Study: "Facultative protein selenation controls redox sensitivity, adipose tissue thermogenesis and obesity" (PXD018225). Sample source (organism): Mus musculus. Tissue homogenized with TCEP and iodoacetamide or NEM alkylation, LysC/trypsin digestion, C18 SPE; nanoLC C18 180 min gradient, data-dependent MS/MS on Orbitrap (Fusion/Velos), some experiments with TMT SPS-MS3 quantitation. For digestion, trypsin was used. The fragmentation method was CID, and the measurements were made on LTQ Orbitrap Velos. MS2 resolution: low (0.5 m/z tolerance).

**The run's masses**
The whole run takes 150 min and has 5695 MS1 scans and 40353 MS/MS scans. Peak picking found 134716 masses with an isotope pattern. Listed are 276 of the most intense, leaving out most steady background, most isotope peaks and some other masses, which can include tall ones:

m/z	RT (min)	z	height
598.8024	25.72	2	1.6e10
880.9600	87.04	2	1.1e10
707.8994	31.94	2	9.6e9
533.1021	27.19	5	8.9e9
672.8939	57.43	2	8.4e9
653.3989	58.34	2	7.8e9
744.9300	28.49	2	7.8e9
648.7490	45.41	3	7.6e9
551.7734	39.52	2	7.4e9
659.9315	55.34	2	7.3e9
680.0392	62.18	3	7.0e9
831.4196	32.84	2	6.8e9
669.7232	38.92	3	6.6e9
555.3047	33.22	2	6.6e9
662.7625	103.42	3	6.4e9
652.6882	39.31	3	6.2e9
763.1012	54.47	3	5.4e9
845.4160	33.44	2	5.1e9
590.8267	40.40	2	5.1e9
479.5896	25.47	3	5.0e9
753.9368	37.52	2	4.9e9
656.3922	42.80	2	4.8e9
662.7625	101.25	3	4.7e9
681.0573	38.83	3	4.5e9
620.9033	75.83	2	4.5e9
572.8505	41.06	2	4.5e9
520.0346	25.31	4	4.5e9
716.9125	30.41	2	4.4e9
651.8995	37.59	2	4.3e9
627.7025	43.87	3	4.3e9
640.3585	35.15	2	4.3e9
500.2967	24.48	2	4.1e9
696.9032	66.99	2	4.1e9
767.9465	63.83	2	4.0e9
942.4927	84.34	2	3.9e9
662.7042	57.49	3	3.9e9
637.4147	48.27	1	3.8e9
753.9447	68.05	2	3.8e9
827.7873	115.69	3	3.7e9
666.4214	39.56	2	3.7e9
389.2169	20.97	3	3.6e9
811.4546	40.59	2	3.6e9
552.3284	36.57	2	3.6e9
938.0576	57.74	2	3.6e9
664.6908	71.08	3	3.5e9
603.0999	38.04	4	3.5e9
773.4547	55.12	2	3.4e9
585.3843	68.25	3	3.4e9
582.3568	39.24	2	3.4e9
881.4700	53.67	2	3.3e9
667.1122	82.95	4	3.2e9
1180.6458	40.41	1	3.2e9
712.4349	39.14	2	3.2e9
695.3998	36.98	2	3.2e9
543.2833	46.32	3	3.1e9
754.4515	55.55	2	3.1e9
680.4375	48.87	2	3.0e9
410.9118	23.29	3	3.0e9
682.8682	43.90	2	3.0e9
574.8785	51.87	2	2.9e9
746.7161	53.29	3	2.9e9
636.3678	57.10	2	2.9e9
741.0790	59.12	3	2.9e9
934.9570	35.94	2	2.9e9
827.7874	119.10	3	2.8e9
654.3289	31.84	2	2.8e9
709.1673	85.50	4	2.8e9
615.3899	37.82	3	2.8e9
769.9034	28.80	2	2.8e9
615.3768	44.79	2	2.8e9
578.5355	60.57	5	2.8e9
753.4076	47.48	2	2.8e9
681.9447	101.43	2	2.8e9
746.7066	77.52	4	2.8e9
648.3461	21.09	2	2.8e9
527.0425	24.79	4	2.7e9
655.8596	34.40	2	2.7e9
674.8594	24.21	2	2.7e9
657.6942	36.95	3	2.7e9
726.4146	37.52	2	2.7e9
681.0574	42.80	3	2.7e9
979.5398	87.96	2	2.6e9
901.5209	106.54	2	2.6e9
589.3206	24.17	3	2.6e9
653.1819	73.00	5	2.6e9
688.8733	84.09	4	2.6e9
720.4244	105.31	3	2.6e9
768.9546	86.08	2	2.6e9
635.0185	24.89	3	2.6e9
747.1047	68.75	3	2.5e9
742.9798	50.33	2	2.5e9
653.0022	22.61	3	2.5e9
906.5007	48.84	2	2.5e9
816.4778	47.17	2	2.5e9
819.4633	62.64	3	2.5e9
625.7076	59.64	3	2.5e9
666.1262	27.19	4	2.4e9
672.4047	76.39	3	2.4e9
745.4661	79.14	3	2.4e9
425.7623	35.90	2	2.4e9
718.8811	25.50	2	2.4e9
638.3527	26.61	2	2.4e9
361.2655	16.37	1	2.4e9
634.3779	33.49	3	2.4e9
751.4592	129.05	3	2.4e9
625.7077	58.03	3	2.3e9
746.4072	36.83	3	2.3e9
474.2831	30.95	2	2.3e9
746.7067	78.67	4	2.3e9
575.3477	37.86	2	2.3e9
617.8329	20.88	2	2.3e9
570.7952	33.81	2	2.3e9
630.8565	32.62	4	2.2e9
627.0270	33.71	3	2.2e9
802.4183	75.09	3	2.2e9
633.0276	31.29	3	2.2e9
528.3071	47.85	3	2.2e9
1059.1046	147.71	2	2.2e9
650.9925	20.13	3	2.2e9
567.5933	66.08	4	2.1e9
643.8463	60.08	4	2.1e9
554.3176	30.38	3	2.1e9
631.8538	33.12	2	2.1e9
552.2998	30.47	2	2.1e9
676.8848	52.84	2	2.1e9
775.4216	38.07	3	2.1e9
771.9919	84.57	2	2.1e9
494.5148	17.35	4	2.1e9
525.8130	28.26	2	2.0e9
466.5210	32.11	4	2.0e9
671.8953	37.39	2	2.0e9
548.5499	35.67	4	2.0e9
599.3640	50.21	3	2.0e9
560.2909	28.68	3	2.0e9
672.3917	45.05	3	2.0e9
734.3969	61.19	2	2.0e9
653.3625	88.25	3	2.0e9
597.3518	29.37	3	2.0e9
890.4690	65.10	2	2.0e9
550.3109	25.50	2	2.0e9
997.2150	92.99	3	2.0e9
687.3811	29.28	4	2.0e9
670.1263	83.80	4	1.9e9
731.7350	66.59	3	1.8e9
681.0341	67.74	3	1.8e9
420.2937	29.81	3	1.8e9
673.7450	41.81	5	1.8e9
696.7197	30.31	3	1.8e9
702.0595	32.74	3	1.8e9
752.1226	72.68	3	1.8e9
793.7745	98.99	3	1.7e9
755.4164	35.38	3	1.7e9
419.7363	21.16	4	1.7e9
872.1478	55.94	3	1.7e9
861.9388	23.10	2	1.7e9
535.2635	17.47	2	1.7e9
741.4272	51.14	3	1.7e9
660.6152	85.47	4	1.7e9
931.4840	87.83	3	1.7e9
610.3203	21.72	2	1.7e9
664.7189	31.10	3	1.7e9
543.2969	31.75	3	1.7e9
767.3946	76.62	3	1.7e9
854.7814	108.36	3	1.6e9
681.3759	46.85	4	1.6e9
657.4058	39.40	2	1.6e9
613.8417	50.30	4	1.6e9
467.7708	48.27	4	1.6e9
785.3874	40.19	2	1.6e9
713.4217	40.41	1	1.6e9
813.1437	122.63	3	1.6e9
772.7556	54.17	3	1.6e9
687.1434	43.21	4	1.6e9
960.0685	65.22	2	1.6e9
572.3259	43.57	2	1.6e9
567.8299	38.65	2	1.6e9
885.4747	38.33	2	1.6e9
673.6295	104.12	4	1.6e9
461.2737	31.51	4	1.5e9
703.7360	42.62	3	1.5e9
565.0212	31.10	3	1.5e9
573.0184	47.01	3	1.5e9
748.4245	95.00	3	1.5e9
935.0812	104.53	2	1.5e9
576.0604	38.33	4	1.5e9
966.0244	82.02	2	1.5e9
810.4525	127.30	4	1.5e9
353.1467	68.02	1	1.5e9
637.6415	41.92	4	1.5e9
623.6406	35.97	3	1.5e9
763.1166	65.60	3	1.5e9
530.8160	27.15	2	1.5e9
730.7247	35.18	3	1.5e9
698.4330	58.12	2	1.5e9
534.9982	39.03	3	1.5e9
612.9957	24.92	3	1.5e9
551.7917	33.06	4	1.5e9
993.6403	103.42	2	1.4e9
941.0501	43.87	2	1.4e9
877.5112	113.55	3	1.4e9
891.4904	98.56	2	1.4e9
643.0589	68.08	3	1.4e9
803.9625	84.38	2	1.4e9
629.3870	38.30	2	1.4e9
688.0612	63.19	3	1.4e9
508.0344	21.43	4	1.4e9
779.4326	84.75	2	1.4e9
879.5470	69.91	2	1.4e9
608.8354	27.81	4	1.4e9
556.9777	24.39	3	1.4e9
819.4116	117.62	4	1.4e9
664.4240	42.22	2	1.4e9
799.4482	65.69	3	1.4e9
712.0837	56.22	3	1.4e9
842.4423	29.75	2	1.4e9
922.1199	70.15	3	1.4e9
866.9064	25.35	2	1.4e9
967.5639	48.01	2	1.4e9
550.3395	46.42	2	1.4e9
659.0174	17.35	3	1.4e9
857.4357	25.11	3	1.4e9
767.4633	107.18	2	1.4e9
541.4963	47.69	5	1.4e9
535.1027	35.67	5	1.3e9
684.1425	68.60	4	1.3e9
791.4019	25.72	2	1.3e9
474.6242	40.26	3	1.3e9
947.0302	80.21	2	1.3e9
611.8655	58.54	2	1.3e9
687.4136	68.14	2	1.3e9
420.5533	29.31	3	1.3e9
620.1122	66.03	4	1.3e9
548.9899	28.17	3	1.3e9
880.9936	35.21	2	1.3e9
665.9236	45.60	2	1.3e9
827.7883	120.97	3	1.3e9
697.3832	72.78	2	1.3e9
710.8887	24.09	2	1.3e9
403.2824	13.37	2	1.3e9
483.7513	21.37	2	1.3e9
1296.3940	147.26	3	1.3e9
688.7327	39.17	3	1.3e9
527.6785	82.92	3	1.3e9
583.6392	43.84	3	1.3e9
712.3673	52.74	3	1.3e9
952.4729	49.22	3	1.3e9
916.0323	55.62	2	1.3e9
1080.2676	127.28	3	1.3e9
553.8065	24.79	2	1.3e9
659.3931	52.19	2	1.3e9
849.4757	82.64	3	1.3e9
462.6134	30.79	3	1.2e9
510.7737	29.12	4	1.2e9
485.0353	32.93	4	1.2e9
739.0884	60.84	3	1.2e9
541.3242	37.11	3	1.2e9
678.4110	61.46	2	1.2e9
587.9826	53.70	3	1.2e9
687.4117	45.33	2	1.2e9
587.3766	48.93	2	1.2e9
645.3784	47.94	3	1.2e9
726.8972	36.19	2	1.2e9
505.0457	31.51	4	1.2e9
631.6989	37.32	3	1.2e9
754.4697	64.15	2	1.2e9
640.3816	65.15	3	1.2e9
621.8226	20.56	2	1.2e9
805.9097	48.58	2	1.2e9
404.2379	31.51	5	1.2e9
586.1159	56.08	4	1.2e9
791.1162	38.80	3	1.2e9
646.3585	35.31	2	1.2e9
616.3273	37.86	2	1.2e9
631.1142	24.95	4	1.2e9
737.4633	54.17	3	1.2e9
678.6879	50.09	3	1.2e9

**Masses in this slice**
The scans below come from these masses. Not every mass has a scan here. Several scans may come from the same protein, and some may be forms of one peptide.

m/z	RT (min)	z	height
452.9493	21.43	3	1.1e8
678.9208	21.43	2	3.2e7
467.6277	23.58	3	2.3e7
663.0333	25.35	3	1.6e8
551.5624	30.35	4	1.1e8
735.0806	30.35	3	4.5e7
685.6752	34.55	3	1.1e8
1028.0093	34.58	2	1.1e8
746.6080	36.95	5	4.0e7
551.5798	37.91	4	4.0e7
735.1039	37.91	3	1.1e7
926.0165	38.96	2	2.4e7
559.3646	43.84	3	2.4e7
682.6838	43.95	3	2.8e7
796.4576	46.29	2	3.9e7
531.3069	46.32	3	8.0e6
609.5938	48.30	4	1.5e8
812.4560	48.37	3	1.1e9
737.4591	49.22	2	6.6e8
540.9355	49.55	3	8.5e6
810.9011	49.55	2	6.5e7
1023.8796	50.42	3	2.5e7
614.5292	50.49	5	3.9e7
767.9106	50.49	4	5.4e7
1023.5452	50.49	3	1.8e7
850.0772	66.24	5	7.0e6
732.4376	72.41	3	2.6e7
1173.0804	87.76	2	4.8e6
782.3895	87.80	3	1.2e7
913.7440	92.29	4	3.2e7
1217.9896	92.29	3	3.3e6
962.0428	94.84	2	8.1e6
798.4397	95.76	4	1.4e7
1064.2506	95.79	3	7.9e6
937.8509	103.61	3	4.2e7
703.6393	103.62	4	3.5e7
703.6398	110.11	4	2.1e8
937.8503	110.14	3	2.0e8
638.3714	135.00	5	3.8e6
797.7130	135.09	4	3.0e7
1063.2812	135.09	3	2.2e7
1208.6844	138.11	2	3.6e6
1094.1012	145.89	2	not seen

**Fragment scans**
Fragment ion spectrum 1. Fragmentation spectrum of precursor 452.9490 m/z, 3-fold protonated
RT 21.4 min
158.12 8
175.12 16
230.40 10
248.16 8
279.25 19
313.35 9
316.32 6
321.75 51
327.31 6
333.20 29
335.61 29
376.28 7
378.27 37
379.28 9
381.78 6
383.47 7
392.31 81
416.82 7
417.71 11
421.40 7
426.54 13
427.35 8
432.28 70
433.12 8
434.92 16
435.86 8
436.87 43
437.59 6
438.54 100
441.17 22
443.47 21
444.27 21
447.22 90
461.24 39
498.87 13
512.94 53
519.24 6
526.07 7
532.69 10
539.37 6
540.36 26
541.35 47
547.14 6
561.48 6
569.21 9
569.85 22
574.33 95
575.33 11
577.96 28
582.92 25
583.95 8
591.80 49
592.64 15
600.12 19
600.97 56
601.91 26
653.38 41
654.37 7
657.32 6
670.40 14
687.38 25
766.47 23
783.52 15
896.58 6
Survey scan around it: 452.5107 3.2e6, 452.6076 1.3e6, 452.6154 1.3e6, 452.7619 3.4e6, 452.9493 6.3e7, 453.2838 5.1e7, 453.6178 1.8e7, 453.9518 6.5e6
Best hit: (tmt)-RGNLLLQGTR
Posterior probability: 99%
Runners-up: none in contention
Source protein: Chondroitin sulfate proteoglycan 4 (Cspg4, Q8VHY0)
Peak labels: 574.33 (y5), 447.22 (parent-H2O+++), 392.31 (b5++), 512.94 (b7++), 591.80 (b9++), 541.35 (b8++), 653.38 (b4-NH3), 461.24 (y4), 333.20 (y3), 540.36 (b3-NH3), 687.38 (y6), 582.92 (b9-H2O++), 444.27 (y4-NH3), 443.47 (b2), 175.12 (y1), 783.52 (b5), 670.40 (b4), 575.33 (y5 isotope), 158.12 (y1-NH3), 654.37 (b4-NH3 isotope), 896.58 (b6), 539.37 (b3-H2O)

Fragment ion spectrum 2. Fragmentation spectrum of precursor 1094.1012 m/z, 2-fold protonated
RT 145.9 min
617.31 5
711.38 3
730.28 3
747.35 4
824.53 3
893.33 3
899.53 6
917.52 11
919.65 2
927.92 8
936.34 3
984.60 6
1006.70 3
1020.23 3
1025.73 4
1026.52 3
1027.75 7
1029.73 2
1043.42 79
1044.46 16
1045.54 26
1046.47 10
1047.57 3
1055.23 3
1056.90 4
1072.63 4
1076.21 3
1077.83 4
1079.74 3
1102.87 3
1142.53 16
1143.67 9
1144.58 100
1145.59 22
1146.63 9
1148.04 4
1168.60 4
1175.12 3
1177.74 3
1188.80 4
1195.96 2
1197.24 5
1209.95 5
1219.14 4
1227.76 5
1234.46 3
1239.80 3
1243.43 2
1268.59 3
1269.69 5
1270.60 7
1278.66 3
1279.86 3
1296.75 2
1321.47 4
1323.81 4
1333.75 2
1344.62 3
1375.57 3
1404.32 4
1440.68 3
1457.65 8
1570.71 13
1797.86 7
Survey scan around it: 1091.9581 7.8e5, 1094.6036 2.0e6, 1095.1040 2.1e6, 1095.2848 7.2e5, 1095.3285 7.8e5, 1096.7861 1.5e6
Best hit: (tmt)-ELGAFGLQVPSELGGLGLSN
Posterior probability: 90%
Runners-up: none in contention
Source protein: Very long-chain specific acyl-CoA dehydrogenase, mitochondrial (Acadvl, P50544)
Peak labels: 1144.58 (b9), 1043.42 (y11), 1045.54 (b8), 1145.59 (b9 isotope), 1142.53 (y12), 1044.46 (y11 isotope), 1570.71 (b13 or y16-NH3), 917.52 (b7), 1046.47 (b8 isotope), 1143.67 (y12 isotope), 1457.65 (b12), 1797.86 (b16), 1270.60 (y13), 899.53 (b7-H2O), 617.31 (y7), 747.35 (b5)

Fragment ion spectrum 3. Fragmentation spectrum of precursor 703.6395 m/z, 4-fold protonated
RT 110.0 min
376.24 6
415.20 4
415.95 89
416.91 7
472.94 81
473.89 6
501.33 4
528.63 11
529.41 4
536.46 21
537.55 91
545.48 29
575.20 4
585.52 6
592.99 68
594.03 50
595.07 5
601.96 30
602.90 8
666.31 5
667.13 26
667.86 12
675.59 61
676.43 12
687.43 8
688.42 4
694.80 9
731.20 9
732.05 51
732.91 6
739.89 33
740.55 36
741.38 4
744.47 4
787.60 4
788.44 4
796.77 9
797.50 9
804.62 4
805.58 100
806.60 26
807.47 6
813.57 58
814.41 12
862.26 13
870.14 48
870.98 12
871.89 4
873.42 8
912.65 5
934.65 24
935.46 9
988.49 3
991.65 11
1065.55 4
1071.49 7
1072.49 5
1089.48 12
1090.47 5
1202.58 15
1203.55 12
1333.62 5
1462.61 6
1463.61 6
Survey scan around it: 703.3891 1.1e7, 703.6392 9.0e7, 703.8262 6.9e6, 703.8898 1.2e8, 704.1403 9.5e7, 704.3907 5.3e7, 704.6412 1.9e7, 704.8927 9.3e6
Best hit: (tmt)-GITWGEDTLMEYLENPK(tmt)K(tmt)
Posterior probability: 99%
Runners-up: none in contention
Source protein: Cytochrome c, somatic (Cycs, P62897)
Peak labels: 805.58 (y9++), 537.55 (y9+++ or y5++), 415.95 (y3++), 472.94 (y4++), 592.99 (b9-H2O++), 675.59 (y7++), 813.57 (b12++), 732.05 (b11++), 870.14 (b13++), 739.89 (y8++), 601.96 (b9++), 545.48 (b8++), 934.65 (b14++), 1202.58 (b9), 862.26 (y10++), 1089.48 (b8), 1203.55 (b9 isotope), 991.65 (b15++), 687.43 (b4), 873.42 (b6), 1071.49 (b8-H2O), 1463.61 (b11 isotope), 376.24 (y1), 1462.61 (b11), 1090.47 (b8 isotope), 1333.62 (b10), 1072.49 (b8-H2O isotope), 912.65 (y11++), 744.47 (b5), 575.20 (y10+++), 501.33 (b3), 688.42 (b4 isotope), 988.49 (b7)

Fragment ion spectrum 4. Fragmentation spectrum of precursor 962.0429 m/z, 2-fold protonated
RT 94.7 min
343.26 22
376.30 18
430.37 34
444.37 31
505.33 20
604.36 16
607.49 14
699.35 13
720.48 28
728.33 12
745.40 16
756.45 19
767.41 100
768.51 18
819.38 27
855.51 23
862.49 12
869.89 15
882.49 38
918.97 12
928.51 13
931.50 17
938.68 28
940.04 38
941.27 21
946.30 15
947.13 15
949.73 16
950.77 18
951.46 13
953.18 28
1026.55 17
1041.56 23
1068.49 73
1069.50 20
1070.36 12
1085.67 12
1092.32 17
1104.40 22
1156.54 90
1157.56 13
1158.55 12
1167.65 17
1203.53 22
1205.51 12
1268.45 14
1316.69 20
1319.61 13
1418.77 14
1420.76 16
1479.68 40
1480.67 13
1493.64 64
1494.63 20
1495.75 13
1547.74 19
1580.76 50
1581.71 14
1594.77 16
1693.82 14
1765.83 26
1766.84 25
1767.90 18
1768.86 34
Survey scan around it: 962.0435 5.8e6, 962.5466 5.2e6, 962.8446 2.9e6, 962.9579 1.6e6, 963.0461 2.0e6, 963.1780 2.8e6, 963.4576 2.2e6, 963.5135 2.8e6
Best hit: (tmt)-ISPQTVWDYVEK(tmt)
Posterior probability: 99%
Runners-up: none in contention
Source protein: PHD finger protein 3 (Phf3, B2RQG2)
Peak labels: 767.41 (y4), 1156.54 (b8), 1068.49 (y6), 1493.64 (y10), 1580.76 (y11), 882.49 (y5), 430.37 (b2), 953.18 (parent-H2O++), 855.51 (b6), 1041.56 (b7), 343.26 (b1), 1069.50 (y6 isotope), 505.33 (y2), 1494.63 (y10 isotope), 1547.74 (b11), 756.45 (b5), 376.30 (y1), 768.51 (y4 isotope), 1167.65 (y7), 604.36 (y3), 1581.71 (y11 isotope), 1418.77 (b10), 1319.61 (b9), 1157.56 (b8 isotope), 728.33 (a5)

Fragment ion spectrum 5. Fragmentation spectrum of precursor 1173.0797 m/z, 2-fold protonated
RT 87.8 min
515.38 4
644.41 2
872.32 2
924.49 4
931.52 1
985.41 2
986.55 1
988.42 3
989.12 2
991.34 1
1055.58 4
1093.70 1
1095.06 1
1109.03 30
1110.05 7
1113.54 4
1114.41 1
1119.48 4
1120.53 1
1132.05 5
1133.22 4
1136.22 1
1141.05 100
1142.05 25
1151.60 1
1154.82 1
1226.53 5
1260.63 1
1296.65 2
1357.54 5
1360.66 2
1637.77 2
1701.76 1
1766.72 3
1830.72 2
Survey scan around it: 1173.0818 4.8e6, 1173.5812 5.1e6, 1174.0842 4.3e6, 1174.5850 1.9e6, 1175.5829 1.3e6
Best hit: (tmt)-VADEC(nem)IQIMGGM(ox)GFM(ox)K(tmt)
Posterior probability: 90%
Runners-up: none in contention
Source protein: Very long-chain specific acyl-CoA dehydrogenase, mitochondrial (Acadvl, P50544)
Peak labels: 1226.53 (b8), 1357.54 (b9), 1119.48 (y8), 515.38 (b3), 1113.54 (b7), 988.42 (y7), 985.41 (b6), 1830.72 (y13), 872.32 (b5), 1114.41 (b7 isotope), 1120.53 (y8 isotope), 986.55 (b6 isotope)

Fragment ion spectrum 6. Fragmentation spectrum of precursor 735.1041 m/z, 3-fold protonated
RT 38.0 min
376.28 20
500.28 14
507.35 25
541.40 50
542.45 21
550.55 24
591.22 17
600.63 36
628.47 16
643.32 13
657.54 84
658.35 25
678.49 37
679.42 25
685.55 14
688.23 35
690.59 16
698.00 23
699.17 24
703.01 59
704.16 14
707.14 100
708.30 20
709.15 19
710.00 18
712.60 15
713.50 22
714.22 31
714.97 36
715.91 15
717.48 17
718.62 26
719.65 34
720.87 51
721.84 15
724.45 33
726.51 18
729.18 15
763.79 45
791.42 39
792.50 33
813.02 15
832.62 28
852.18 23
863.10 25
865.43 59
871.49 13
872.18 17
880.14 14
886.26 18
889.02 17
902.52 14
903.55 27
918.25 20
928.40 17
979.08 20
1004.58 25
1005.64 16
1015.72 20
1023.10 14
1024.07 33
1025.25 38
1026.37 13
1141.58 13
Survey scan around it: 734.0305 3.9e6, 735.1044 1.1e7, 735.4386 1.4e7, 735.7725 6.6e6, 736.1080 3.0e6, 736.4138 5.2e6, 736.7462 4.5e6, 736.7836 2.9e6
Best hit: (tmt)-RLEGTNVTVNVLHPGIVR
Posterior probability: 99%
Runners-up: none in contention
Source protein: Retinol dehydrogenase 14 (Rdh14, Q9ERI6)
Peak labels: 707.14 (b11++), 657.54 (b10++), 541.40 (y5), 763.79 (b12++), 791.42 (y7), 678.49 (y6), 600.63 (b9++), 1004.58 (y9), 542.45 (y5 isotope), 1005.64 (y9 isotope), 628.47 (b3), 729.18 (parent-H2O+++), 500.28 (b7++), 685.55 (b4)

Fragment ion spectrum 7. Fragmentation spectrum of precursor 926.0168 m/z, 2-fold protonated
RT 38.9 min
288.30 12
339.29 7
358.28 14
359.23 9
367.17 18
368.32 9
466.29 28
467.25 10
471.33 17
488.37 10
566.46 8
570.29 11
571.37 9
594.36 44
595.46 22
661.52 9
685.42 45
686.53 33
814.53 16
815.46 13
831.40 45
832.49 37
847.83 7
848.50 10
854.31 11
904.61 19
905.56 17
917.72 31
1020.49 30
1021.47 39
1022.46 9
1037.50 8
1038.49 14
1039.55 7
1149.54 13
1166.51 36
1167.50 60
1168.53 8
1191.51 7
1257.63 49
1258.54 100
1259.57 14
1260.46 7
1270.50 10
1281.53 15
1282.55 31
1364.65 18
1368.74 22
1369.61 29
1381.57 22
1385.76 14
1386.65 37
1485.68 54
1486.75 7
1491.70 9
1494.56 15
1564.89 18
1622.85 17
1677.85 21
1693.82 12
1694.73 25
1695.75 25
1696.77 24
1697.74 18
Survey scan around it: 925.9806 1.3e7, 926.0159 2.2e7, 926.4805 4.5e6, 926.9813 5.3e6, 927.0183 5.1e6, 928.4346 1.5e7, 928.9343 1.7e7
Best hit: (tmt)-HVQPTLDLTEAELR
Posterior probability: 99%
Runners-up: none in contention
Source protein: Chondroitin sulfate proteoglycan 4 (Cspg4, Q8VHY0)
Peak labels: 1257.63 (y11), 831.40 (y7), 594.36 (b3), 1020.49 (b7), 466.29 (b2), 1368.74 (y12-NH3), 595.46 (b3 isotope), 367.17 (b1), 1385.76 (y12), 288.30 (y2), 467.25 (b2 isotope), 488.37 (y4), 566.46 (a3), 339.29 (a1)

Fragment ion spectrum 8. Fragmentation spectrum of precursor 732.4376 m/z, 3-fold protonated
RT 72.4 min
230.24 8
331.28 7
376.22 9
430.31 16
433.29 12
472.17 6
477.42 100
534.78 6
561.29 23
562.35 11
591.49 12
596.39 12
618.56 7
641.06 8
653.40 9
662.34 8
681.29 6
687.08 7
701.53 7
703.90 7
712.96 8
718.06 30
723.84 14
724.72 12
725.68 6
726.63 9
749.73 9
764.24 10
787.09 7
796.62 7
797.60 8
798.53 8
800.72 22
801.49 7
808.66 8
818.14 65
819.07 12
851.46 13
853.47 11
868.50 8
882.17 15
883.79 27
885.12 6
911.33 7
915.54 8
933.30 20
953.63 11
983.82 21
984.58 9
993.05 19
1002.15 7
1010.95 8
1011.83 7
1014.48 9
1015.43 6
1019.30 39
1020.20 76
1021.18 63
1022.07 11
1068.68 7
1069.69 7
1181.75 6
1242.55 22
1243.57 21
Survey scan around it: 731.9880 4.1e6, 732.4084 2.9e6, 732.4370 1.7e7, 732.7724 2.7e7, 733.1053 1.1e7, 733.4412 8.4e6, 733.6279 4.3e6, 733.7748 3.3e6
Best hit: (tmt)-TVMPAWVIDK(tmt)YGK(tmt)
Posterior probability: 99%
Runners-up: none in contention
Source protein: NAD(P)H oxidoreductase RTN4IP1, mitochondrial (Rtn4ip1, Q924D0)
Peak labels: 477.42 (y4++), 818.14 (y10++), 883.79 (y11++), 561.29 (b3), 800.72 (b10++), 1242.55 (b9), 1243.57 (b9 isotope), 933.30 (y12++), 430.31 (b2), 882.17 (b11++), 596.39 (y3), 591.49 (y6++), 433.29 (y2), 953.63 (y4), 562.35 (b3 isotope), 726.63 (parent-H2O+++), 1014.48 (b7), 376.22 (y1), 641.06 (y7++), 915.54 (b6), 331.28 (b1), 1068.68 (y5), 1015.43 (b7 isotope), 534.78 (y5++), 1181.75 (y6)

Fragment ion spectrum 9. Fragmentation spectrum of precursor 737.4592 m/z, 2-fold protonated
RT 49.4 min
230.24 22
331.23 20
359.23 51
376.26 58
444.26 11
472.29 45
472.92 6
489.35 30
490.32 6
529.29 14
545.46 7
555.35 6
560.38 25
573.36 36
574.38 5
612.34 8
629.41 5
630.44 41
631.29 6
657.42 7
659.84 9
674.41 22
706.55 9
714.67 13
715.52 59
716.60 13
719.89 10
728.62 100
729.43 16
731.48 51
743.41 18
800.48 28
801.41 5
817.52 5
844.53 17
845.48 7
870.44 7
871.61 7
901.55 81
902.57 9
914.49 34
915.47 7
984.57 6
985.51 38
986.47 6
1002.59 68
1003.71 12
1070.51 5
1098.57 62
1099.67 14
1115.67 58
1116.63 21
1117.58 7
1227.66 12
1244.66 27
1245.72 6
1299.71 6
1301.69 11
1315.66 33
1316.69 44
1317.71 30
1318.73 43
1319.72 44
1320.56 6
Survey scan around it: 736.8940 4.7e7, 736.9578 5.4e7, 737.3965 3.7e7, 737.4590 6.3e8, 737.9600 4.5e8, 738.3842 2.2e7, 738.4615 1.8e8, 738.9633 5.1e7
Best hit: (tmt)-ELTGLGNALK(tmt)
Posterior probability: 99%
Runners-up: none in contention
Source protein: Very long-chain specific acyl-CoA dehydrogenase, mitochondrial (Acadvl, P50544)
Peak labels: 728.62 (parent-H2O++), 901.55 (y7), 1002.59 (y8), 1098.57 (b9), 376.26 (y1), 1115.67 (y9), 731.48 (y5), 359.23 (b1), 472.29 (b2), 630.44 (b4), 985.51 (b8), 573.36 (b3), 914.49 (b7), 489.35 (y2), 800.48 (b6), 560.38 (y3), 674.41 (y4), 1116.63 (y9 isotope), 331.23 (a1), 743.41 (b5), 844.53 (y6), 1099.67 (b9 isotope), 1003.71 (y8 isotope), 444.26 (a2), 902.57 (y7 isotope), 612.34 (b4-H2O), 545.46 (a3), 915.47 (b7 isotope), 657.42 (y4-NH3), 845.48 (y6 isotope), 986.47 (b8 isotope), 555.35 (b3-H2O), 490.32 (y2 isotope), 984.57 (y8-H2O), 631.29 (b4 isotope), 574.38 (b3 isotope), 801.41 (b6 isotope)

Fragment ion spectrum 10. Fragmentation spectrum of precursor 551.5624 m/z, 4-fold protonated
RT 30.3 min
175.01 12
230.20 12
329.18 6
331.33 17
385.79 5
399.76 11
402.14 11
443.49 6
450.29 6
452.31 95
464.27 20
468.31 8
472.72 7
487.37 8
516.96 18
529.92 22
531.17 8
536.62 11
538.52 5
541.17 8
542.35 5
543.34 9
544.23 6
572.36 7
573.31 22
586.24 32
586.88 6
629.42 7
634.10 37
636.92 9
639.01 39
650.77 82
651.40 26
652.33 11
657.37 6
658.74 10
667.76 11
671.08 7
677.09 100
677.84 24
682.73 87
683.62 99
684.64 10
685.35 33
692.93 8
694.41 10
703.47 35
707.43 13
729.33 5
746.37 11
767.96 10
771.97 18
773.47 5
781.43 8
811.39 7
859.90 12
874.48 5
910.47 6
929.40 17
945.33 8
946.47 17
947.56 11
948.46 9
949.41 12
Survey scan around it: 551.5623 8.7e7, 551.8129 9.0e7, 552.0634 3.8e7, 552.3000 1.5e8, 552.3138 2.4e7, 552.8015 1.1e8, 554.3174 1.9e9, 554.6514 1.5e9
Best hit: (tmt)-VRPSEEMIELEK(tmt)ER
Posterior probability: 99%
Runners-up: none in contention
Source protein: PALM2-AKAP2 fusion protein (Pakap, O54931)
Peak labels: 677.09 (b13+++), 452.31 (y5++), 650.77 (b9++), 639.01 (y8++), 634.10 (b12+++), 703.47 (y9++), 586.24 (b8++), 529.92 (b7++), 573.31 (y7++), 464.27 (b6++), 516.96 (y6++), 771.97 (b11++), 331.33 (y3++), 707.43 (b10++), 859.90 (y12++), 175.01 (y1), 399.76 (b5++), 767.96 (y10++), 781.43 (b5-NH3), 468.31 (b2-NH3), 811.39 (y11++), 329.18 (b1), 910.47 (b6-NH3), 773.47 (y4-NH3)

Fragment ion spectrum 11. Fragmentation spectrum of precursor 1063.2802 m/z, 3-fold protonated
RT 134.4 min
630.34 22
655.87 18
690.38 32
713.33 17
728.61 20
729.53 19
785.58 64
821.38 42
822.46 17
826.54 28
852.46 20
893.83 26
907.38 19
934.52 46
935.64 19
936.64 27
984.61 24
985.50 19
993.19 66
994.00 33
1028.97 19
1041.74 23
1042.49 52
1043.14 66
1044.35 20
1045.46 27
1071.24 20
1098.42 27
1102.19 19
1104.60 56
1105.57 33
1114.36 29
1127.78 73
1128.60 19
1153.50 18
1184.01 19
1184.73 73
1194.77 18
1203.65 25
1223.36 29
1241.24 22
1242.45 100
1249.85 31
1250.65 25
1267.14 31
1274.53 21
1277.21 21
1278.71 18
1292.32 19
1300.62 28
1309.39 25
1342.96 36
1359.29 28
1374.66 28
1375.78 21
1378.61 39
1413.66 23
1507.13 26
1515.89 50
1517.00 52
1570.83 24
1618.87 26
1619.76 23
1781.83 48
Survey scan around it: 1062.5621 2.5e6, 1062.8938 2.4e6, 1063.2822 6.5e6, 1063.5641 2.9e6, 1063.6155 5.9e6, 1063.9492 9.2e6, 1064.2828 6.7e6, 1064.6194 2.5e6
Best hit: (tmt)-ELTGLGNALK(tmt)NPFGNVGLLMGEAGK(tmt)
Posterior probability: 99%
Runners-up: none in contention
Source protein: Very long-chain specific acyl-CoA dehydrogenase, mitochondrial (Acadvl, P50544)
Peak labels: 1127.78 (b18++), 993.19 (b15++), 785.58 (b11++), 1104.60 (y9), 1042.49 (b16++), 934.52 (y7), 821.38 (y6), 1378.61 (b23++), 1342.96 (b22++), 1105.57 (y9 isotope), 690.38 (y5), 1249.85 (b20++), 1223.36 (y20++), 1300.62 (y11-NH3), 1374.66 (y12), 1098.42 (b9), 1045.46 (y16++), 1618.87 (y14), 1203.65 (y10), 1619.76 (y14 isotope), 630.34 (b4), 1375.78 (y12 isotope), 728.61 (b10++), 1071.24 (b17++), 907.38 (b13++), 935.64 (y7 isotope), 1102.19 (y17++), 1184.01 (b19++), 1278.71 (b21++), 1194.77 (y19++), 822.46 (y6 isotope)

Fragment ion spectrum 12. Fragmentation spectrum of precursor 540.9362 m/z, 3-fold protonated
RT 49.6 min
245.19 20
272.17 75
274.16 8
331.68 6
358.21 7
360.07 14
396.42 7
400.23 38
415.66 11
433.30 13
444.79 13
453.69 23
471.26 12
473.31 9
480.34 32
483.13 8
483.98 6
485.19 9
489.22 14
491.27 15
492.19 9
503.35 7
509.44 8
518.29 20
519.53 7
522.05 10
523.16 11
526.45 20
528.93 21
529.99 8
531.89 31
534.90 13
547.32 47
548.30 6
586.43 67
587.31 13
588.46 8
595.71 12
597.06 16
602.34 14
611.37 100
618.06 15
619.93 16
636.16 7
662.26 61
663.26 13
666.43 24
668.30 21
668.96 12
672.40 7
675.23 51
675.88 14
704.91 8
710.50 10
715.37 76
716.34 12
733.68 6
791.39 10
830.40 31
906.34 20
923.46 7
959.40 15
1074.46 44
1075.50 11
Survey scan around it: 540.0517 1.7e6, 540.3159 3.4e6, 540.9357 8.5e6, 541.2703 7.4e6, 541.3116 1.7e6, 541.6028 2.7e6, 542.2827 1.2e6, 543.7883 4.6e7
Best hit: (tmt)-WGLEDEDFQPR
Posterior probability: 99%
Runners-up: none in contention
Source protein: Endoplasmic reticulum protein SC65 (P3h4, Q8K2B0)
Peak labels: 611.37 (b8++), 715.37 (b4), 272.17 (y2), 586.43 (b3), 662.26 (y5), 675.23 (b9++), 547.32 (y4), 1074.46 (b7), 400.23 (y3), 480.34 (b6++), 830.40 (b5), 666.43 (b9-H2O++), 453.69 (y7++), 528.93 (b7-H2O++), 906.34 (y7), 518.29 (y8++), 959.40 (b6), 602.34 (b8-H2O++), 663.26 (y5 isotope), 444.79 (y7-H2O++), 587.31 (b3 isotope), 534.90 (parent-H2O+++), 716.34 (b4 isotope), 471.26 (b6-H2O++), 415.66 (b5++), 1075.50 (b7 isotope), 791.39 (y6), 473.31 (b2), 274.16 (y4++), 358.21 (b4++), 396.42 (y6++), 331.68 (y5++), 548.30 (y4 isotope)

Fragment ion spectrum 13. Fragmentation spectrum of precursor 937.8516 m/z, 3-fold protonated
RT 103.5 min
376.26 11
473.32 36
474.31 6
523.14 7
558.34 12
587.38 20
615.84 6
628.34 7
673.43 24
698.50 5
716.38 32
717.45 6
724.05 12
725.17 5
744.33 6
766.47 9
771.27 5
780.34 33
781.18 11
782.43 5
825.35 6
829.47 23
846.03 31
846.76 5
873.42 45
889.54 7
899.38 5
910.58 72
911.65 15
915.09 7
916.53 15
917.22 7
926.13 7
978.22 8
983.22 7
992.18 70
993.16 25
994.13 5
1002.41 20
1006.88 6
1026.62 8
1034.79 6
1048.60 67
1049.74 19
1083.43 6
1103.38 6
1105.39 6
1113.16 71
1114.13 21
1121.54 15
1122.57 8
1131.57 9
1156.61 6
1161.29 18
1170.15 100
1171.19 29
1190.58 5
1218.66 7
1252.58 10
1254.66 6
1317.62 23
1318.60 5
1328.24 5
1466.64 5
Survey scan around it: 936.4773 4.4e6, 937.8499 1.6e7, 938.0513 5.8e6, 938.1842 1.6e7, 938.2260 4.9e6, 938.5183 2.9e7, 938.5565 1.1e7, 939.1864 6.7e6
Best hit: (tmt)-K(tmt)GITWGEDTLMEYLENPK(tmt)
Posterior probability: 99%
Runners-up: none in contention
Source protein: Cytochrome c, somatic (Cycs, P62897)
Peak labels: 1170.15 (b16++), 910.58 (b12++), 1113.16 (y17++ or b15++), 992.18 (b13++), 1048.60 (b14++), 473.32 (y2), 780.34 (b10++), 716.38 (y4), 846.03 (b11++), 673.43 (b8++), 829.47 (y5), 587.38 (y3 or b1), 1161.29 (b16-H2O++), 1121.54 (y7), 724.05 (b9++), 376.26 (y1), 1252.58 (y8), 1122.57 (y7 isotope), 1026.62 (b5-H2O), 1218.66 (b17++), 474.31 (y2 isotope), 717.45 (y4 isotope), 615.84 (b7++), 1466.64 (y10)

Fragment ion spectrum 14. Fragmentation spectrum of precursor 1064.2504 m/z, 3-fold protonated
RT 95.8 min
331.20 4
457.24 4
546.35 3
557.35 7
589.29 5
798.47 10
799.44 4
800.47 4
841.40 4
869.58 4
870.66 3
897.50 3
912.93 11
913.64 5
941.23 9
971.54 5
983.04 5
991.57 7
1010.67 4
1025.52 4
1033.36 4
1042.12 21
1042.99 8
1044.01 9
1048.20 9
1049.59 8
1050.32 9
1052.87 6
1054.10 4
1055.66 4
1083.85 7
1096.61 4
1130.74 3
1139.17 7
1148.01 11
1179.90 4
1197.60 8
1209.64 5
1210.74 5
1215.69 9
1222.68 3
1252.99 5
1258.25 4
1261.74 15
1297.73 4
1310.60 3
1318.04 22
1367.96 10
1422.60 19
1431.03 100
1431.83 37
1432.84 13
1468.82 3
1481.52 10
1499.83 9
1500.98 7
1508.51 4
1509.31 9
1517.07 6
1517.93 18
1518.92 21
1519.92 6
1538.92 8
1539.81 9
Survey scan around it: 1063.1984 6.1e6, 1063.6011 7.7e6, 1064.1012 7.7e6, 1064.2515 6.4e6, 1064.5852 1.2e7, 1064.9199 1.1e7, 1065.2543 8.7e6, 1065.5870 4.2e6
Best hit: (tmt)-TPEIQVQALTGPNQGITEILMNRPNAR
Posterior probability: 90%
Runners-up: none in contention
Source protein: Enoyl-CoA hydratase domain-containing protein 2, mitochondrial (Echdc2, Q3TLP5)
Peak labels: 1431.03 (y26++), 1318.04 (y24++), 912.93 (y16++), 1148.01 (y21++), 1367.96 (b23++ or b11), 798.47 (b5), 1499.83 (b26-H2O++), 1509.31 (b26++), 941.23 (y17++), 1048.20 (y19++), 1197.60 (y22++), 991.57 (y18++), 1083.85 (y20++), 557.35 (b3), 971.54 (y8), 1209.64 (b9), 1025.52 (b7), 1297.73 (y11-NH3), 331.20 (b1), 457.24 (y4), 1096.61 (b8), 799.44 (b5 isotope), 1310.60 (b10), 897.50 (b6)

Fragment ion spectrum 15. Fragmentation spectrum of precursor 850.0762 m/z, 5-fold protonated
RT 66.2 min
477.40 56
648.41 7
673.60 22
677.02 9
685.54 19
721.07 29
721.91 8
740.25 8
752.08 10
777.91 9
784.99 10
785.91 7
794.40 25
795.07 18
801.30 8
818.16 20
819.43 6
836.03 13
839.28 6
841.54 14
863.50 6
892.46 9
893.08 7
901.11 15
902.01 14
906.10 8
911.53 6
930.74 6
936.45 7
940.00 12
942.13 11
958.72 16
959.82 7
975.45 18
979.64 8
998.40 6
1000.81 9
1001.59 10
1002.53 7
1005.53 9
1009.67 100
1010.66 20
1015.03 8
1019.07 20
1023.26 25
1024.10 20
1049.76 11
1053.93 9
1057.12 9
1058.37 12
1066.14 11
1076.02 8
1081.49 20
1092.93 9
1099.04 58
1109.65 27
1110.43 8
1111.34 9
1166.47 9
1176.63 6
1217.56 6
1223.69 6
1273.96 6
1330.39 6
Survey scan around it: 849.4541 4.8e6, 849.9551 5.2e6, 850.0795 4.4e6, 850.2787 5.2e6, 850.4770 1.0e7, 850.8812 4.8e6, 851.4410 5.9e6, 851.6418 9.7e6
Best hit: (tmt)-GK(tmt)PPDVSTEAFLTNLSIPSK(tmt)QEESVENK(tmt)ER
Posterior probability: 90%
Runners-up: none in contention
Source protein: PHD finger protein 3 (Phf3, B2RQG2)
Peak labels: 1009.67 (y13++), 1099.04 (y25+++), 477.40 (b5++), 721.07 (b10++), 1109.65 (y15++), 794.40 (b11++), 685.54 (b9++), 958.72 (b14++), 1049.76 (b16-H2O++), 1166.47 (y16++), 777.91 (y16+++), 1015.03 (b15++), 740.25 (y15+++), 1273.96 (y18++), 1330.39 (y19++)

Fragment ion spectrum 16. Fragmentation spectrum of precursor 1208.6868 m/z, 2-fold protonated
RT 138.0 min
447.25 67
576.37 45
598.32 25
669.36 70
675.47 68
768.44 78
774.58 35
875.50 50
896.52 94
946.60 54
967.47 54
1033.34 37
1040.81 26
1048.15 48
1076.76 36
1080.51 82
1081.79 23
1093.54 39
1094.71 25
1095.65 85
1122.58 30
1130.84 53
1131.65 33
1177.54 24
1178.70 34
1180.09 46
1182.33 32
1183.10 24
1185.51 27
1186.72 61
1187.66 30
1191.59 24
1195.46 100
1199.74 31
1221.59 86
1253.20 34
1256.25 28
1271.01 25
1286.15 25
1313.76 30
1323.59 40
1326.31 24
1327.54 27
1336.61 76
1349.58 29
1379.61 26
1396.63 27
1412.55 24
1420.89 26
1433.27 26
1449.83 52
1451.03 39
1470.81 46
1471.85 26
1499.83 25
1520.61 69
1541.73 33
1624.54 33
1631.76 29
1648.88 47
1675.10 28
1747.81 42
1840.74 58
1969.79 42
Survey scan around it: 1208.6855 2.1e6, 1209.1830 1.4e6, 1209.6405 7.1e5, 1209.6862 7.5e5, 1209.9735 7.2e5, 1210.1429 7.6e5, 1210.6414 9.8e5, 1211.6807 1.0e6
Best hit: (tmt)-SGE(-h2o)LAVQALDQFATVVEAK(tmt)
Posterior probability: 55%
Runners-up: (tmt)-S(-h2o)GELAVQALDQFATVVEAK(tmt) (35%)
The peaks do not settle the modification site.
Source protein: Very long-chain specific acyl-CoA dehydrogenase, mitochondrial (Acadvl, P50544)
Peak labels (top candidate): 1195.46 (b10), 896.52 (b7), 1221.59 (y9), 1080.51 (b9), 768.44 (b6), 1336.61 (y10), 669.36 (b5), 1520.61 (y12), 675.47 (y4), 447.25 (y2), 946.60 (y7), 967.47 (b8), 1449.83 (y11), 875.50 (y6), 1648.88 (y13), 1470.81 (b12), 576.37 (y3), 1747.81 (y14), 1323.59 (b11), 1451.03 (y11 isotope), 1093.54 (y8), 774.58 (y5), 1541.73 (b13), 1199.74 (parent-H2O++), 1631.76 (y13-NH3), 1471.85 (b12 isotope), 598.32 (b4), 1094.71 (y8 isotope), 1177.54 (b10-H2O)

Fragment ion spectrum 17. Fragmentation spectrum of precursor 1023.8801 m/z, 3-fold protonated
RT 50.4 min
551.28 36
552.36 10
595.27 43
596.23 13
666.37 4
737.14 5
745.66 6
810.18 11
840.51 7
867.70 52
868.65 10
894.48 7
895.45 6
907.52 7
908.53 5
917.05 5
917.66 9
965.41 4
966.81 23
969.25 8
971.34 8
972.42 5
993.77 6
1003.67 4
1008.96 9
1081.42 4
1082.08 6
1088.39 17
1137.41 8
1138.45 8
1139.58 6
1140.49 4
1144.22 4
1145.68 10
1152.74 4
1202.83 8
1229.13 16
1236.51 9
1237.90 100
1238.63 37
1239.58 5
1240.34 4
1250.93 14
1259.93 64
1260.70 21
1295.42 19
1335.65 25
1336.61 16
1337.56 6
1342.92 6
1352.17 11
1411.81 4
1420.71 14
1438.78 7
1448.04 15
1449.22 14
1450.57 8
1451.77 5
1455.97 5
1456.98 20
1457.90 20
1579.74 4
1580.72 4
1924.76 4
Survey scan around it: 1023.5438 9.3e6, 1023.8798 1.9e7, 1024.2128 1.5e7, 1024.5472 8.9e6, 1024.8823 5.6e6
Best hit: (tmt)-HLDGIEHTK(tmt)EDVVTEQIDFSAAR at M+1
Posterior probability: 99%
Runners-up: none in contention
Source protein: PALM2-AKAP2 fusion protein (Pakap, O54931)
Peak labels: 1237.90 (y20++), 1259.93 (b18++), 867.70 (b11++), 595.27 (b3), 551.28 (y5), 1335.65 (y12), 966.81 (b13++), 1295.42 (y21++), 1088.39 (y17++), 1336.61 (y12 isotope), 1229.13 (y20-NH3++ or y20-H2O++), 1448.04 (b22++), 596.23 (b3 isotope), 1352.17 (y22++), 810.18 (b10++), 1145.68 (b16++), 552.36 (y5 isotope), 1236.51 (y11), 1137.41 (y10), 1450.57 (y13), 969.25 (y15++), 907.52 (y8), 894.48 (b6), 1438.78 (b22-H2O++), 745.66 (b9++), 917.05 (b12++), 908.53 (y8 isotope), 1152.74 (y18++), 1579.74 (y14), 666.37 (y6), 1580.72 (y14 isotope), 1081.42 (b15++)

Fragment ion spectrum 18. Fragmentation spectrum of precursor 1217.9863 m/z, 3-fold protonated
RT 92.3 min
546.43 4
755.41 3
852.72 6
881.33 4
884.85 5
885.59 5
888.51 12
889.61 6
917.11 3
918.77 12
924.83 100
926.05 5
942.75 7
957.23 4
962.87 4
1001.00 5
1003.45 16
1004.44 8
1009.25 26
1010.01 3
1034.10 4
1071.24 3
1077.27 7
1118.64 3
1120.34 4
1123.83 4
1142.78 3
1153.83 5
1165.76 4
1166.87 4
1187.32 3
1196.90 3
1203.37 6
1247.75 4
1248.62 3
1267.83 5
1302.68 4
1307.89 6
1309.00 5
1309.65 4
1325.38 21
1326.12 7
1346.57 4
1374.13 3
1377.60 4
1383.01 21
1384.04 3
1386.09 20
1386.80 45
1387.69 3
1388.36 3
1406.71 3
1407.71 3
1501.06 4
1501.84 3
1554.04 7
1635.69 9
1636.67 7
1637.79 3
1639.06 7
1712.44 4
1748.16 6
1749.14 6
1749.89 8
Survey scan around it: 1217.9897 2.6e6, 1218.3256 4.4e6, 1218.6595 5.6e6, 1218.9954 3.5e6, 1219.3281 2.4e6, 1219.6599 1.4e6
Best hit: FFEEVNDPAK(tmt)NDALEK(tmt)VEDDTLQGLK(tmt)
Posterior probability: 99%
Runners-up: none in contention
Source protein: Very long-chain specific acyl-CoA dehydrogenase, mitochondrial (Acadvl, P50544)
Peak labels: 924.83 (y19+++), 1009.25 (y14++), 1325.38 (b19++), 1383.01 (b20++), 1386.09 (y19++), 1003.45 (y7), 888.51 (y6), 1635.69 (b12), 1004.44 (y7 isotope), 1636.67 (b12 isotope), 1639.06 (b25++), 889.61 (y6 isotope), 1267.83 (b18++), 1153.83 (b16++), 1123.83 (y16++), 1247.75 (y9), 546.43 (y3), 881.33 (b7), 1346.57 (y10), 1248.62 (y9 isotope), 1406.71 (b10), 1118.64 (y8), 1407.71 (b10 isotope)

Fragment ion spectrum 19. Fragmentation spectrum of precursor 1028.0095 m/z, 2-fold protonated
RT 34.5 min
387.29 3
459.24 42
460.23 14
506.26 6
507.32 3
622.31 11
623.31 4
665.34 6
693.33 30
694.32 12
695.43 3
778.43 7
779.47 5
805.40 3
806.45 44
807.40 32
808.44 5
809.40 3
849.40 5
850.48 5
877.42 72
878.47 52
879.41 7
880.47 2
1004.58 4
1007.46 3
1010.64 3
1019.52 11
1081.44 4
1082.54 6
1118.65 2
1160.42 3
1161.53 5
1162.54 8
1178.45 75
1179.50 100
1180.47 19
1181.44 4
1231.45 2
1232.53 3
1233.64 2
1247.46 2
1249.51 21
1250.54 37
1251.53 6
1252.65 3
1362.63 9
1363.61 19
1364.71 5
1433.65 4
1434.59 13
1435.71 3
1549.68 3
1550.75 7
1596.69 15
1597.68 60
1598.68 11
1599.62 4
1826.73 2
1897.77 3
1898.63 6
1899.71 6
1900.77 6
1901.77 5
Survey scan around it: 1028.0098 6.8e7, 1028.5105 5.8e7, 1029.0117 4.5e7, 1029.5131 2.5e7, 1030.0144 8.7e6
Best hit: (tmt)-GGDYALAPGSQSSEMSLR
Posterior probability: 99%
Runners-up: none in contention
Source protein: H-2 class I histocompatibility antigen, D-B alpha chain (H2-D1, P01899) (or a close relative)
Peak labels: 1178.45 (y11), 877.42 (b7), 878.47 (b7 isotope), 806.45 (b6), 459.24 (b3), 693.33 (b5), 1249.51 (y12), 1596.69 (y15), 460.23 (b3 isotope), 694.32 (b5 isotope), 622.31 (b4), 1362.63 (y13), 778.43 (a6), 506.26 (y4), 665.34 (a5), 849.40 (a7), 1161.53 (y11-NH3), 1433.65 (y14), 623.31 (b4 isotope), 1081.44 (y10), 1007.46 (y9-NH3), 1160.42 (y11-H2O), 809.40 (y7), 1549.68 (b14), 507.32 (y4 isotope), 1232.53 (y12-NH3), 1118.65 (b10), 1233.64 (y12-NH3 isotope), 1231.45 (y12-H2O)

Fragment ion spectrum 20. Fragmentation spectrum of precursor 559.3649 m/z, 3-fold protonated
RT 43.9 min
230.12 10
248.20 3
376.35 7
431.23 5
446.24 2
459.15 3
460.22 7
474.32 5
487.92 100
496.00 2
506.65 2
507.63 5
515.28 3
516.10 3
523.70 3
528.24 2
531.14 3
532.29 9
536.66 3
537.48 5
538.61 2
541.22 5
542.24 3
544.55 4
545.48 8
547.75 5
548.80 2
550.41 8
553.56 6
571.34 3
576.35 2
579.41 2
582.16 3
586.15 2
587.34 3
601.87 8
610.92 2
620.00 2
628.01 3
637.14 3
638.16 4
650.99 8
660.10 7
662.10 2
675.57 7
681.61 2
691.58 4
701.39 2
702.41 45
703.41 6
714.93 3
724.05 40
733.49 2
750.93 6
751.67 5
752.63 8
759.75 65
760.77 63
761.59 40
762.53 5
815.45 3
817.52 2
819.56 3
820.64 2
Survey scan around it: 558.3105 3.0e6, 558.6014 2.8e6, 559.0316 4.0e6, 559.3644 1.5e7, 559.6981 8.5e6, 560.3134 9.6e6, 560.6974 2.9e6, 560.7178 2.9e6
Best hit: (tmt)-PFLDIQK(tmt)K(tmt)
Posterior probability: 99%
Runners-up: none in contention
Source protein: NADH dehydrogenase [ubiquinone] iron-sulfur protein 5 (Ndufs5, Q99LY9)
Peak labels: 487.92 (y4++), 702.41 (b4), 376.35 (y1), 703.41 (b4 isotope), 474.32 (b2), 815.45 (b5), 587.34 (b3)

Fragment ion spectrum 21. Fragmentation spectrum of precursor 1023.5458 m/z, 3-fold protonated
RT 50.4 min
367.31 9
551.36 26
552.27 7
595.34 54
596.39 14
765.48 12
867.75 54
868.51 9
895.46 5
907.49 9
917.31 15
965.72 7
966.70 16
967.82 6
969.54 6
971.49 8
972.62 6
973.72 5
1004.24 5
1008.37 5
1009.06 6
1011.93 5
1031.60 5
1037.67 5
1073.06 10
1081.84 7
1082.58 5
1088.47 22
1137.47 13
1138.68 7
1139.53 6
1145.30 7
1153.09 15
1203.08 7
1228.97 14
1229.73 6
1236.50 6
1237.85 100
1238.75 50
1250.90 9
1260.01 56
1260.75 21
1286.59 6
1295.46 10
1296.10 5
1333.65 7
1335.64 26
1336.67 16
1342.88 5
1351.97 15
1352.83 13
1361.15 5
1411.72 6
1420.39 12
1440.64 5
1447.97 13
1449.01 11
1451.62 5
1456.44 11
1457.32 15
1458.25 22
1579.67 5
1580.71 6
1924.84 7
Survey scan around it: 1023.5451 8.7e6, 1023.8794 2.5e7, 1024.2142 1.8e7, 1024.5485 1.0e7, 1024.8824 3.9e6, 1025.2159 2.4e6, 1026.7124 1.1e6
Best hit: (tmt)-HLDGIEHTK(tmt)EDVVTEQIDFSAAR
Posterior probability: 99%
Runners-up: none in contention
Source protein: PALM2-AKAP2 fusion protein (Pakap, O54931)
Peak labels: 1237.85 (y20++), 1260.01 (b18++), 867.75 (b11++), 595.34 (b3), 1335.64 (y12), 551.36 (y5), 1088.47 (y17++), 966.70 (b13++), 1336.67 (y12 isotope), 917.31 (b12++), 1351.97 (y22++), 596.39 (b3 isotope), 1447.97 (b22++), 1137.47 (y10), 765.48 (b5), 1295.46 (y21++), 1073.06 (b15-NH3++ or b15-H2O++), 1250.90 (b18-H2O++), 367.31 (b1), 907.49 (y8), 1081.84 (b15++), 552.27 (y5 isotope), 1333.65 (b19++), 1236.50 (y11), 1580.71 (y14 isotope), 1342.88 (y22-H2O++), 1031.60 (b7), 1579.67 (y14)

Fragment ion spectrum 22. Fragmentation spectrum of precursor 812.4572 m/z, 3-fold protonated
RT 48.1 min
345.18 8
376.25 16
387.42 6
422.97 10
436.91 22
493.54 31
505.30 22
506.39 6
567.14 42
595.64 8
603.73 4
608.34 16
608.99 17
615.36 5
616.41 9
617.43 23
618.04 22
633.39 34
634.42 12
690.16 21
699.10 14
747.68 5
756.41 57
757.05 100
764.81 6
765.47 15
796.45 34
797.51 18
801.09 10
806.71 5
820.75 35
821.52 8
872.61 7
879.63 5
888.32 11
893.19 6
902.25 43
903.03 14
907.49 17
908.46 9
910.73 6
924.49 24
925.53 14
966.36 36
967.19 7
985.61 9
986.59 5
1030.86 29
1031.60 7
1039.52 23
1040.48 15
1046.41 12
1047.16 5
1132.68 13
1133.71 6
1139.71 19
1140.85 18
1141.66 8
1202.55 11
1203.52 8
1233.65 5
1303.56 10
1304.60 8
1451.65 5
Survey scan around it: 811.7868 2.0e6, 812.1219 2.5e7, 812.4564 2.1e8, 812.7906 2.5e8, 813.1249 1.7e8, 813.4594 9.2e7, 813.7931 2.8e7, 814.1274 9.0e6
Best hit: (tmt)-DK(tmt)AVLFTYDQYQEK(tmt)
Posterior probability: 99%
Runners-up: none in contention
Source protein: Adiponectin (Adipoq, Q60994)
Peak labels: 756.41 (b9++), 902.25 (b11++), 567.14 (b6++), 966.36 (b12++), 820.75 (b10++), 633.39 (y3), 796.45 (y4), 493.54 (b5++), 1030.86 (b13++), 924.49 (y5), 617.43 (b7++), 1039.52 (y6), 436.91 (b4++), 505.30 (y2), 797.51 (y4 isotope), 907.49 (y5-NH3), 376.25 (y1), 608.34 (b7-H2O++), 1040.48 (y6 isotope), 699.10 (b8++), 925.53 (y5 isotope), 1132.68 (b6), 1046.41 (y13++), 634.42 (y3 isotope), 1202.55 (y7), 1303.56 (y8), 908.46 (y5-NH3 isotope), 616.41 (y3-NH3), 985.61 (b5), 1304.60 (y8 isotope), 345.18 (b1), 1203.52 (y7 isotope), 872.61 (b4), 893.19 (b11-H2O++), 387.42 (b3++), 506.39 (y2 isotope), 1133.71 (b6 isotope), 986.59 (b5 isotope), 806.71 (parent-H2O+++), 1233.65 (b7), 615.36 (y3-H2O)

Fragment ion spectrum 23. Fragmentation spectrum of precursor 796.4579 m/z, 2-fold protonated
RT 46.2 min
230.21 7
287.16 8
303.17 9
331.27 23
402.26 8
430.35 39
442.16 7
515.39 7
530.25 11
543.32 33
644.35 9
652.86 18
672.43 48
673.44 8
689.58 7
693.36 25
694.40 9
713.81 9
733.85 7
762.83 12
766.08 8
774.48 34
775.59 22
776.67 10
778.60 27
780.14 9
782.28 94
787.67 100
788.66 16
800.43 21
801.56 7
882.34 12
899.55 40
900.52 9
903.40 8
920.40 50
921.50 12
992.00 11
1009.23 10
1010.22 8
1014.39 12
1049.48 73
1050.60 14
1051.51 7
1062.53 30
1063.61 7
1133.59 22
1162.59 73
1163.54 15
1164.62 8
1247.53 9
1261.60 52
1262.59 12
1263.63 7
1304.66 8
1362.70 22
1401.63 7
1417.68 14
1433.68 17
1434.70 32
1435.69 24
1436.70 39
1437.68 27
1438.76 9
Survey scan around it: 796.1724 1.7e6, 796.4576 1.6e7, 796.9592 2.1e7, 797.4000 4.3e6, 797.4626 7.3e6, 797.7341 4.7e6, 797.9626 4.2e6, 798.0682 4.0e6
Best hit: (tmt)-TVIEQVYANGIR
Posterior probability: 99%
Runners-up: none in contention
Source protein: E3 ubiquitin-protein ligase MARCHF6 (Marchf6, Q6ZQ89)
Peak labels: 787.67 (parent-H2O++), 1162.59 (y10), 1049.48 (y9), 1261.60 (y11), 920.40 (y8), 672.43 (b4), 899.55 (b6), 430.35 (b2), 543.32 (b3), 1062.53 (b7), 693.36 (y6), 331.27 (b1), 1133.59 (b8), 800.43 (b5), 1163.54 (y10 isotope), 1417.68 (b11), 1050.60 (y9 isotope), 921.50 (y8 isotope), 1262.59 (y11 isotope), 530.25 (y5), 303.17 (a1), 1247.53 (b9), 900.52 (b6 isotope), 694.40 (y6 isotope), 644.35 (a4), 903.40 (y8-NH3), 402.26 (a2), 1304.66 (b10), 673.44 (b4 isotope), 801.56 (b5 isotope), 515.39 (a3), 442.16 (y4-NH3), 1063.61 (b7 isotope)

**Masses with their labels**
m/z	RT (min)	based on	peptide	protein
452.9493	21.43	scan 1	(tmt)-RGNLLLQGTR	Cspg4
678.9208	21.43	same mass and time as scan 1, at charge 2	(tmt)-RGNLLLQGTR	Cspg4
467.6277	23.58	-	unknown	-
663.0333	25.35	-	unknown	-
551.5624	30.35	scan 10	(tmt)-VRPSEEMIELEK(tmt)ER	Pakap
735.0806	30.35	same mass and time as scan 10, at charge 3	(tmt)-VRPSEEMIELEK(tmt)ER	Pakap
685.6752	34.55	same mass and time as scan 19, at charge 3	(tmt)-GGDYALAPGSQSSEMSLR	H2-D1 (or a close relative)
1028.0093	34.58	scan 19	(tmt)-GGDYALAPGSQSSEMSLR	H2-D1 (or a close relative)
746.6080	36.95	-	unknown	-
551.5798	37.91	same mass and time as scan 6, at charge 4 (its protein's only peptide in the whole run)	(tmt)-RLEGTNVTVNVLHPGIVR	Rdh14 (rests on one peptide)
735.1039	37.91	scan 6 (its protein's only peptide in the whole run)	(tmt)-RLEGTNVTVNVLHPGIVR	Rdh14 (rests on one peptide)
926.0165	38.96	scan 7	(tmt)-HVQPTLDLTEAELR	Cspg4
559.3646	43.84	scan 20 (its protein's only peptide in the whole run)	(tmt)-PFLDIQK(tmt)K(tmt)	Ndufs5 (rests on one peptide)
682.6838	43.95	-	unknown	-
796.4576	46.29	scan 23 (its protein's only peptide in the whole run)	(tmt)-TVIEQVYANGIR	Marchf6 (rests on one peptide)
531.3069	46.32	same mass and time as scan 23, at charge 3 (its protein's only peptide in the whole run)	(tmt)-TVIEQVYANGIR	Marchf6 (rests on one peptide)
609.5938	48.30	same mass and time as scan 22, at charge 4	(tmt)-DK(tmt)AVLFTYDQYQEK(tmt)	Adipoq
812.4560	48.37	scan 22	(tmt)-DK(tmt)AVLFTYDQYQEK(tmt)	Adipoq
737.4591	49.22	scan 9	(tmt)-ELTGLGNALK(tmt)	Acadvl
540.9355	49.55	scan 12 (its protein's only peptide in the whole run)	(tmt)-WGLEDEDFQPR	P3h4 (rests on one peptide)
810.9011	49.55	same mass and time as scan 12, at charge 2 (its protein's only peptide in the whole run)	(tmt)-WGLEDEDFQPR	P3h4 (rests on one peptide)
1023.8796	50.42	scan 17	(tmt)-HLDGIEHTK(tmt)EDVVTEQIDFSAAR at M+1	Pakap
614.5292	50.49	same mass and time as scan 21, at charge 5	(tmt)-HLDGIEHTK(tmt)EDVVTEQIDFSAAR	Pakap
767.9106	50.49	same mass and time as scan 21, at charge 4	(tmt)-HLDGIEHTK(tmt)EDVVTEQIDFSAAR	Pakap
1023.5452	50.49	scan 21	(tmt)-HLDGIEHTK(tmt)EDVVTEQIDFSAAR	Pakap
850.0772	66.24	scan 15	(tmt)-GK(tmt)PPDVSTEAFLTNLSIPSK(tmt)QEESVENK(tmt)ER	Phf3
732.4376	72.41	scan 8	(tmt)-TVMPAWVIDK(tmt)YGK(tmt)	Rtn4ip1
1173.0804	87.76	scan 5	(tmt)-VADEC(nem)IQIMGGM(ox)GFM(ox)K(tmt)	Acadvl
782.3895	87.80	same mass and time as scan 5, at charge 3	(tmt)-VADEC(nem)IQIMGGM(ox)GFM(ox)K(tmt)	Acadvl
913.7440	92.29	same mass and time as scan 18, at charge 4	FFEEVNDPAK(tmt)NDALEK(tmt)VEDDTLQGLK(tmt)	Acadvl
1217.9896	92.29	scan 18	FFEEVNDPAK(tmt)NDALEK(tmt)VEDDTLQGLK(tmt)	Acadvl
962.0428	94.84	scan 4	(tmt)-ISPQTVWDYVEK(tmt)	Phf3
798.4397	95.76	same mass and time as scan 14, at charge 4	(tmt)-TPEIQVQALTGPNQGITEILMNRPNAR	Echdc2
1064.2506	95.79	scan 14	(tmt)-TPEIQVQALTGPNQGITEILMNRPNAR	Echdc2
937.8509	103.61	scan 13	(tmt)-K(tmt)GITWGEDTLMEYLENPK(tmt)	Cycs
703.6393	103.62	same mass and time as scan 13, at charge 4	(tmt)-K(tmt)GITWGEDTLMEYLENPK(tmt)	Cycs
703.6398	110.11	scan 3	(tmt)-GITWGEDTLMEYLENPK(tmt)K(tmt)	Cycs
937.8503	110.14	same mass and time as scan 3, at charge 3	(tmt)-GITWGEDTLMEYLENPK(tmt)K(tmt)	Cycs
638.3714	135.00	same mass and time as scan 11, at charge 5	(tmt)-ELTGLGNALK(tmt)NPFGNVGLLMGEAGK(tmt)	Acadvl
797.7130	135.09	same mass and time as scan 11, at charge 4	(tmt)-ELTGLGNALK(tmt)NPFGNVGLLMGEAGK(tmt)	Acadvl
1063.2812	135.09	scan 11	(tmt)-ELTGLGNALK(tmt)NPFGNVGLLMGEAGK(tmt)	Acadvl
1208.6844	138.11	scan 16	(tmt)-SGE(-h2o)LAVQALDQFATVVEAK(tmt) (site uncertain)	Acadvl
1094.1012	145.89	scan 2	(tmt)-ELGAFGLQVPSELGGLGLSN	Acadvl

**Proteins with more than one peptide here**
- Scans 1 and 7: 2 peptides of Chondroitin sulfate proteoglycan 4 (Cspg4, Q8VHY0). These scans cover residues 452-465 and 836-845 of its 2327 residues.
- Scans 2, 5, 9, 11, 16 and 18: 6 peptides of Very long-chain specific acyl-CoA dehydrogenase, mitochondrial (Acadvl, P50544). These scans cover residues 113-158, 430-445, 484-508 and 533-551 of its 656 residues.
- Scans 3 and 13: 2 peptides of Cytochrome c, somatic (Cycs, P62897). These scans cover residues 56-74 of its 105 residues.
- Scans 4 and 15: 2 peptides of PHD finger protein 3 (Phf3, B2RQG2). These scans cover residues 1228-1239 and 1540-1569 of its 2025 residues.
- Scans 10, 17 and 21: 2 peptides of PALM2-AKAP2 fusion protein (Pakap, O54931). These scans cover residues 405-418 and 522-544 of its 1089 residues.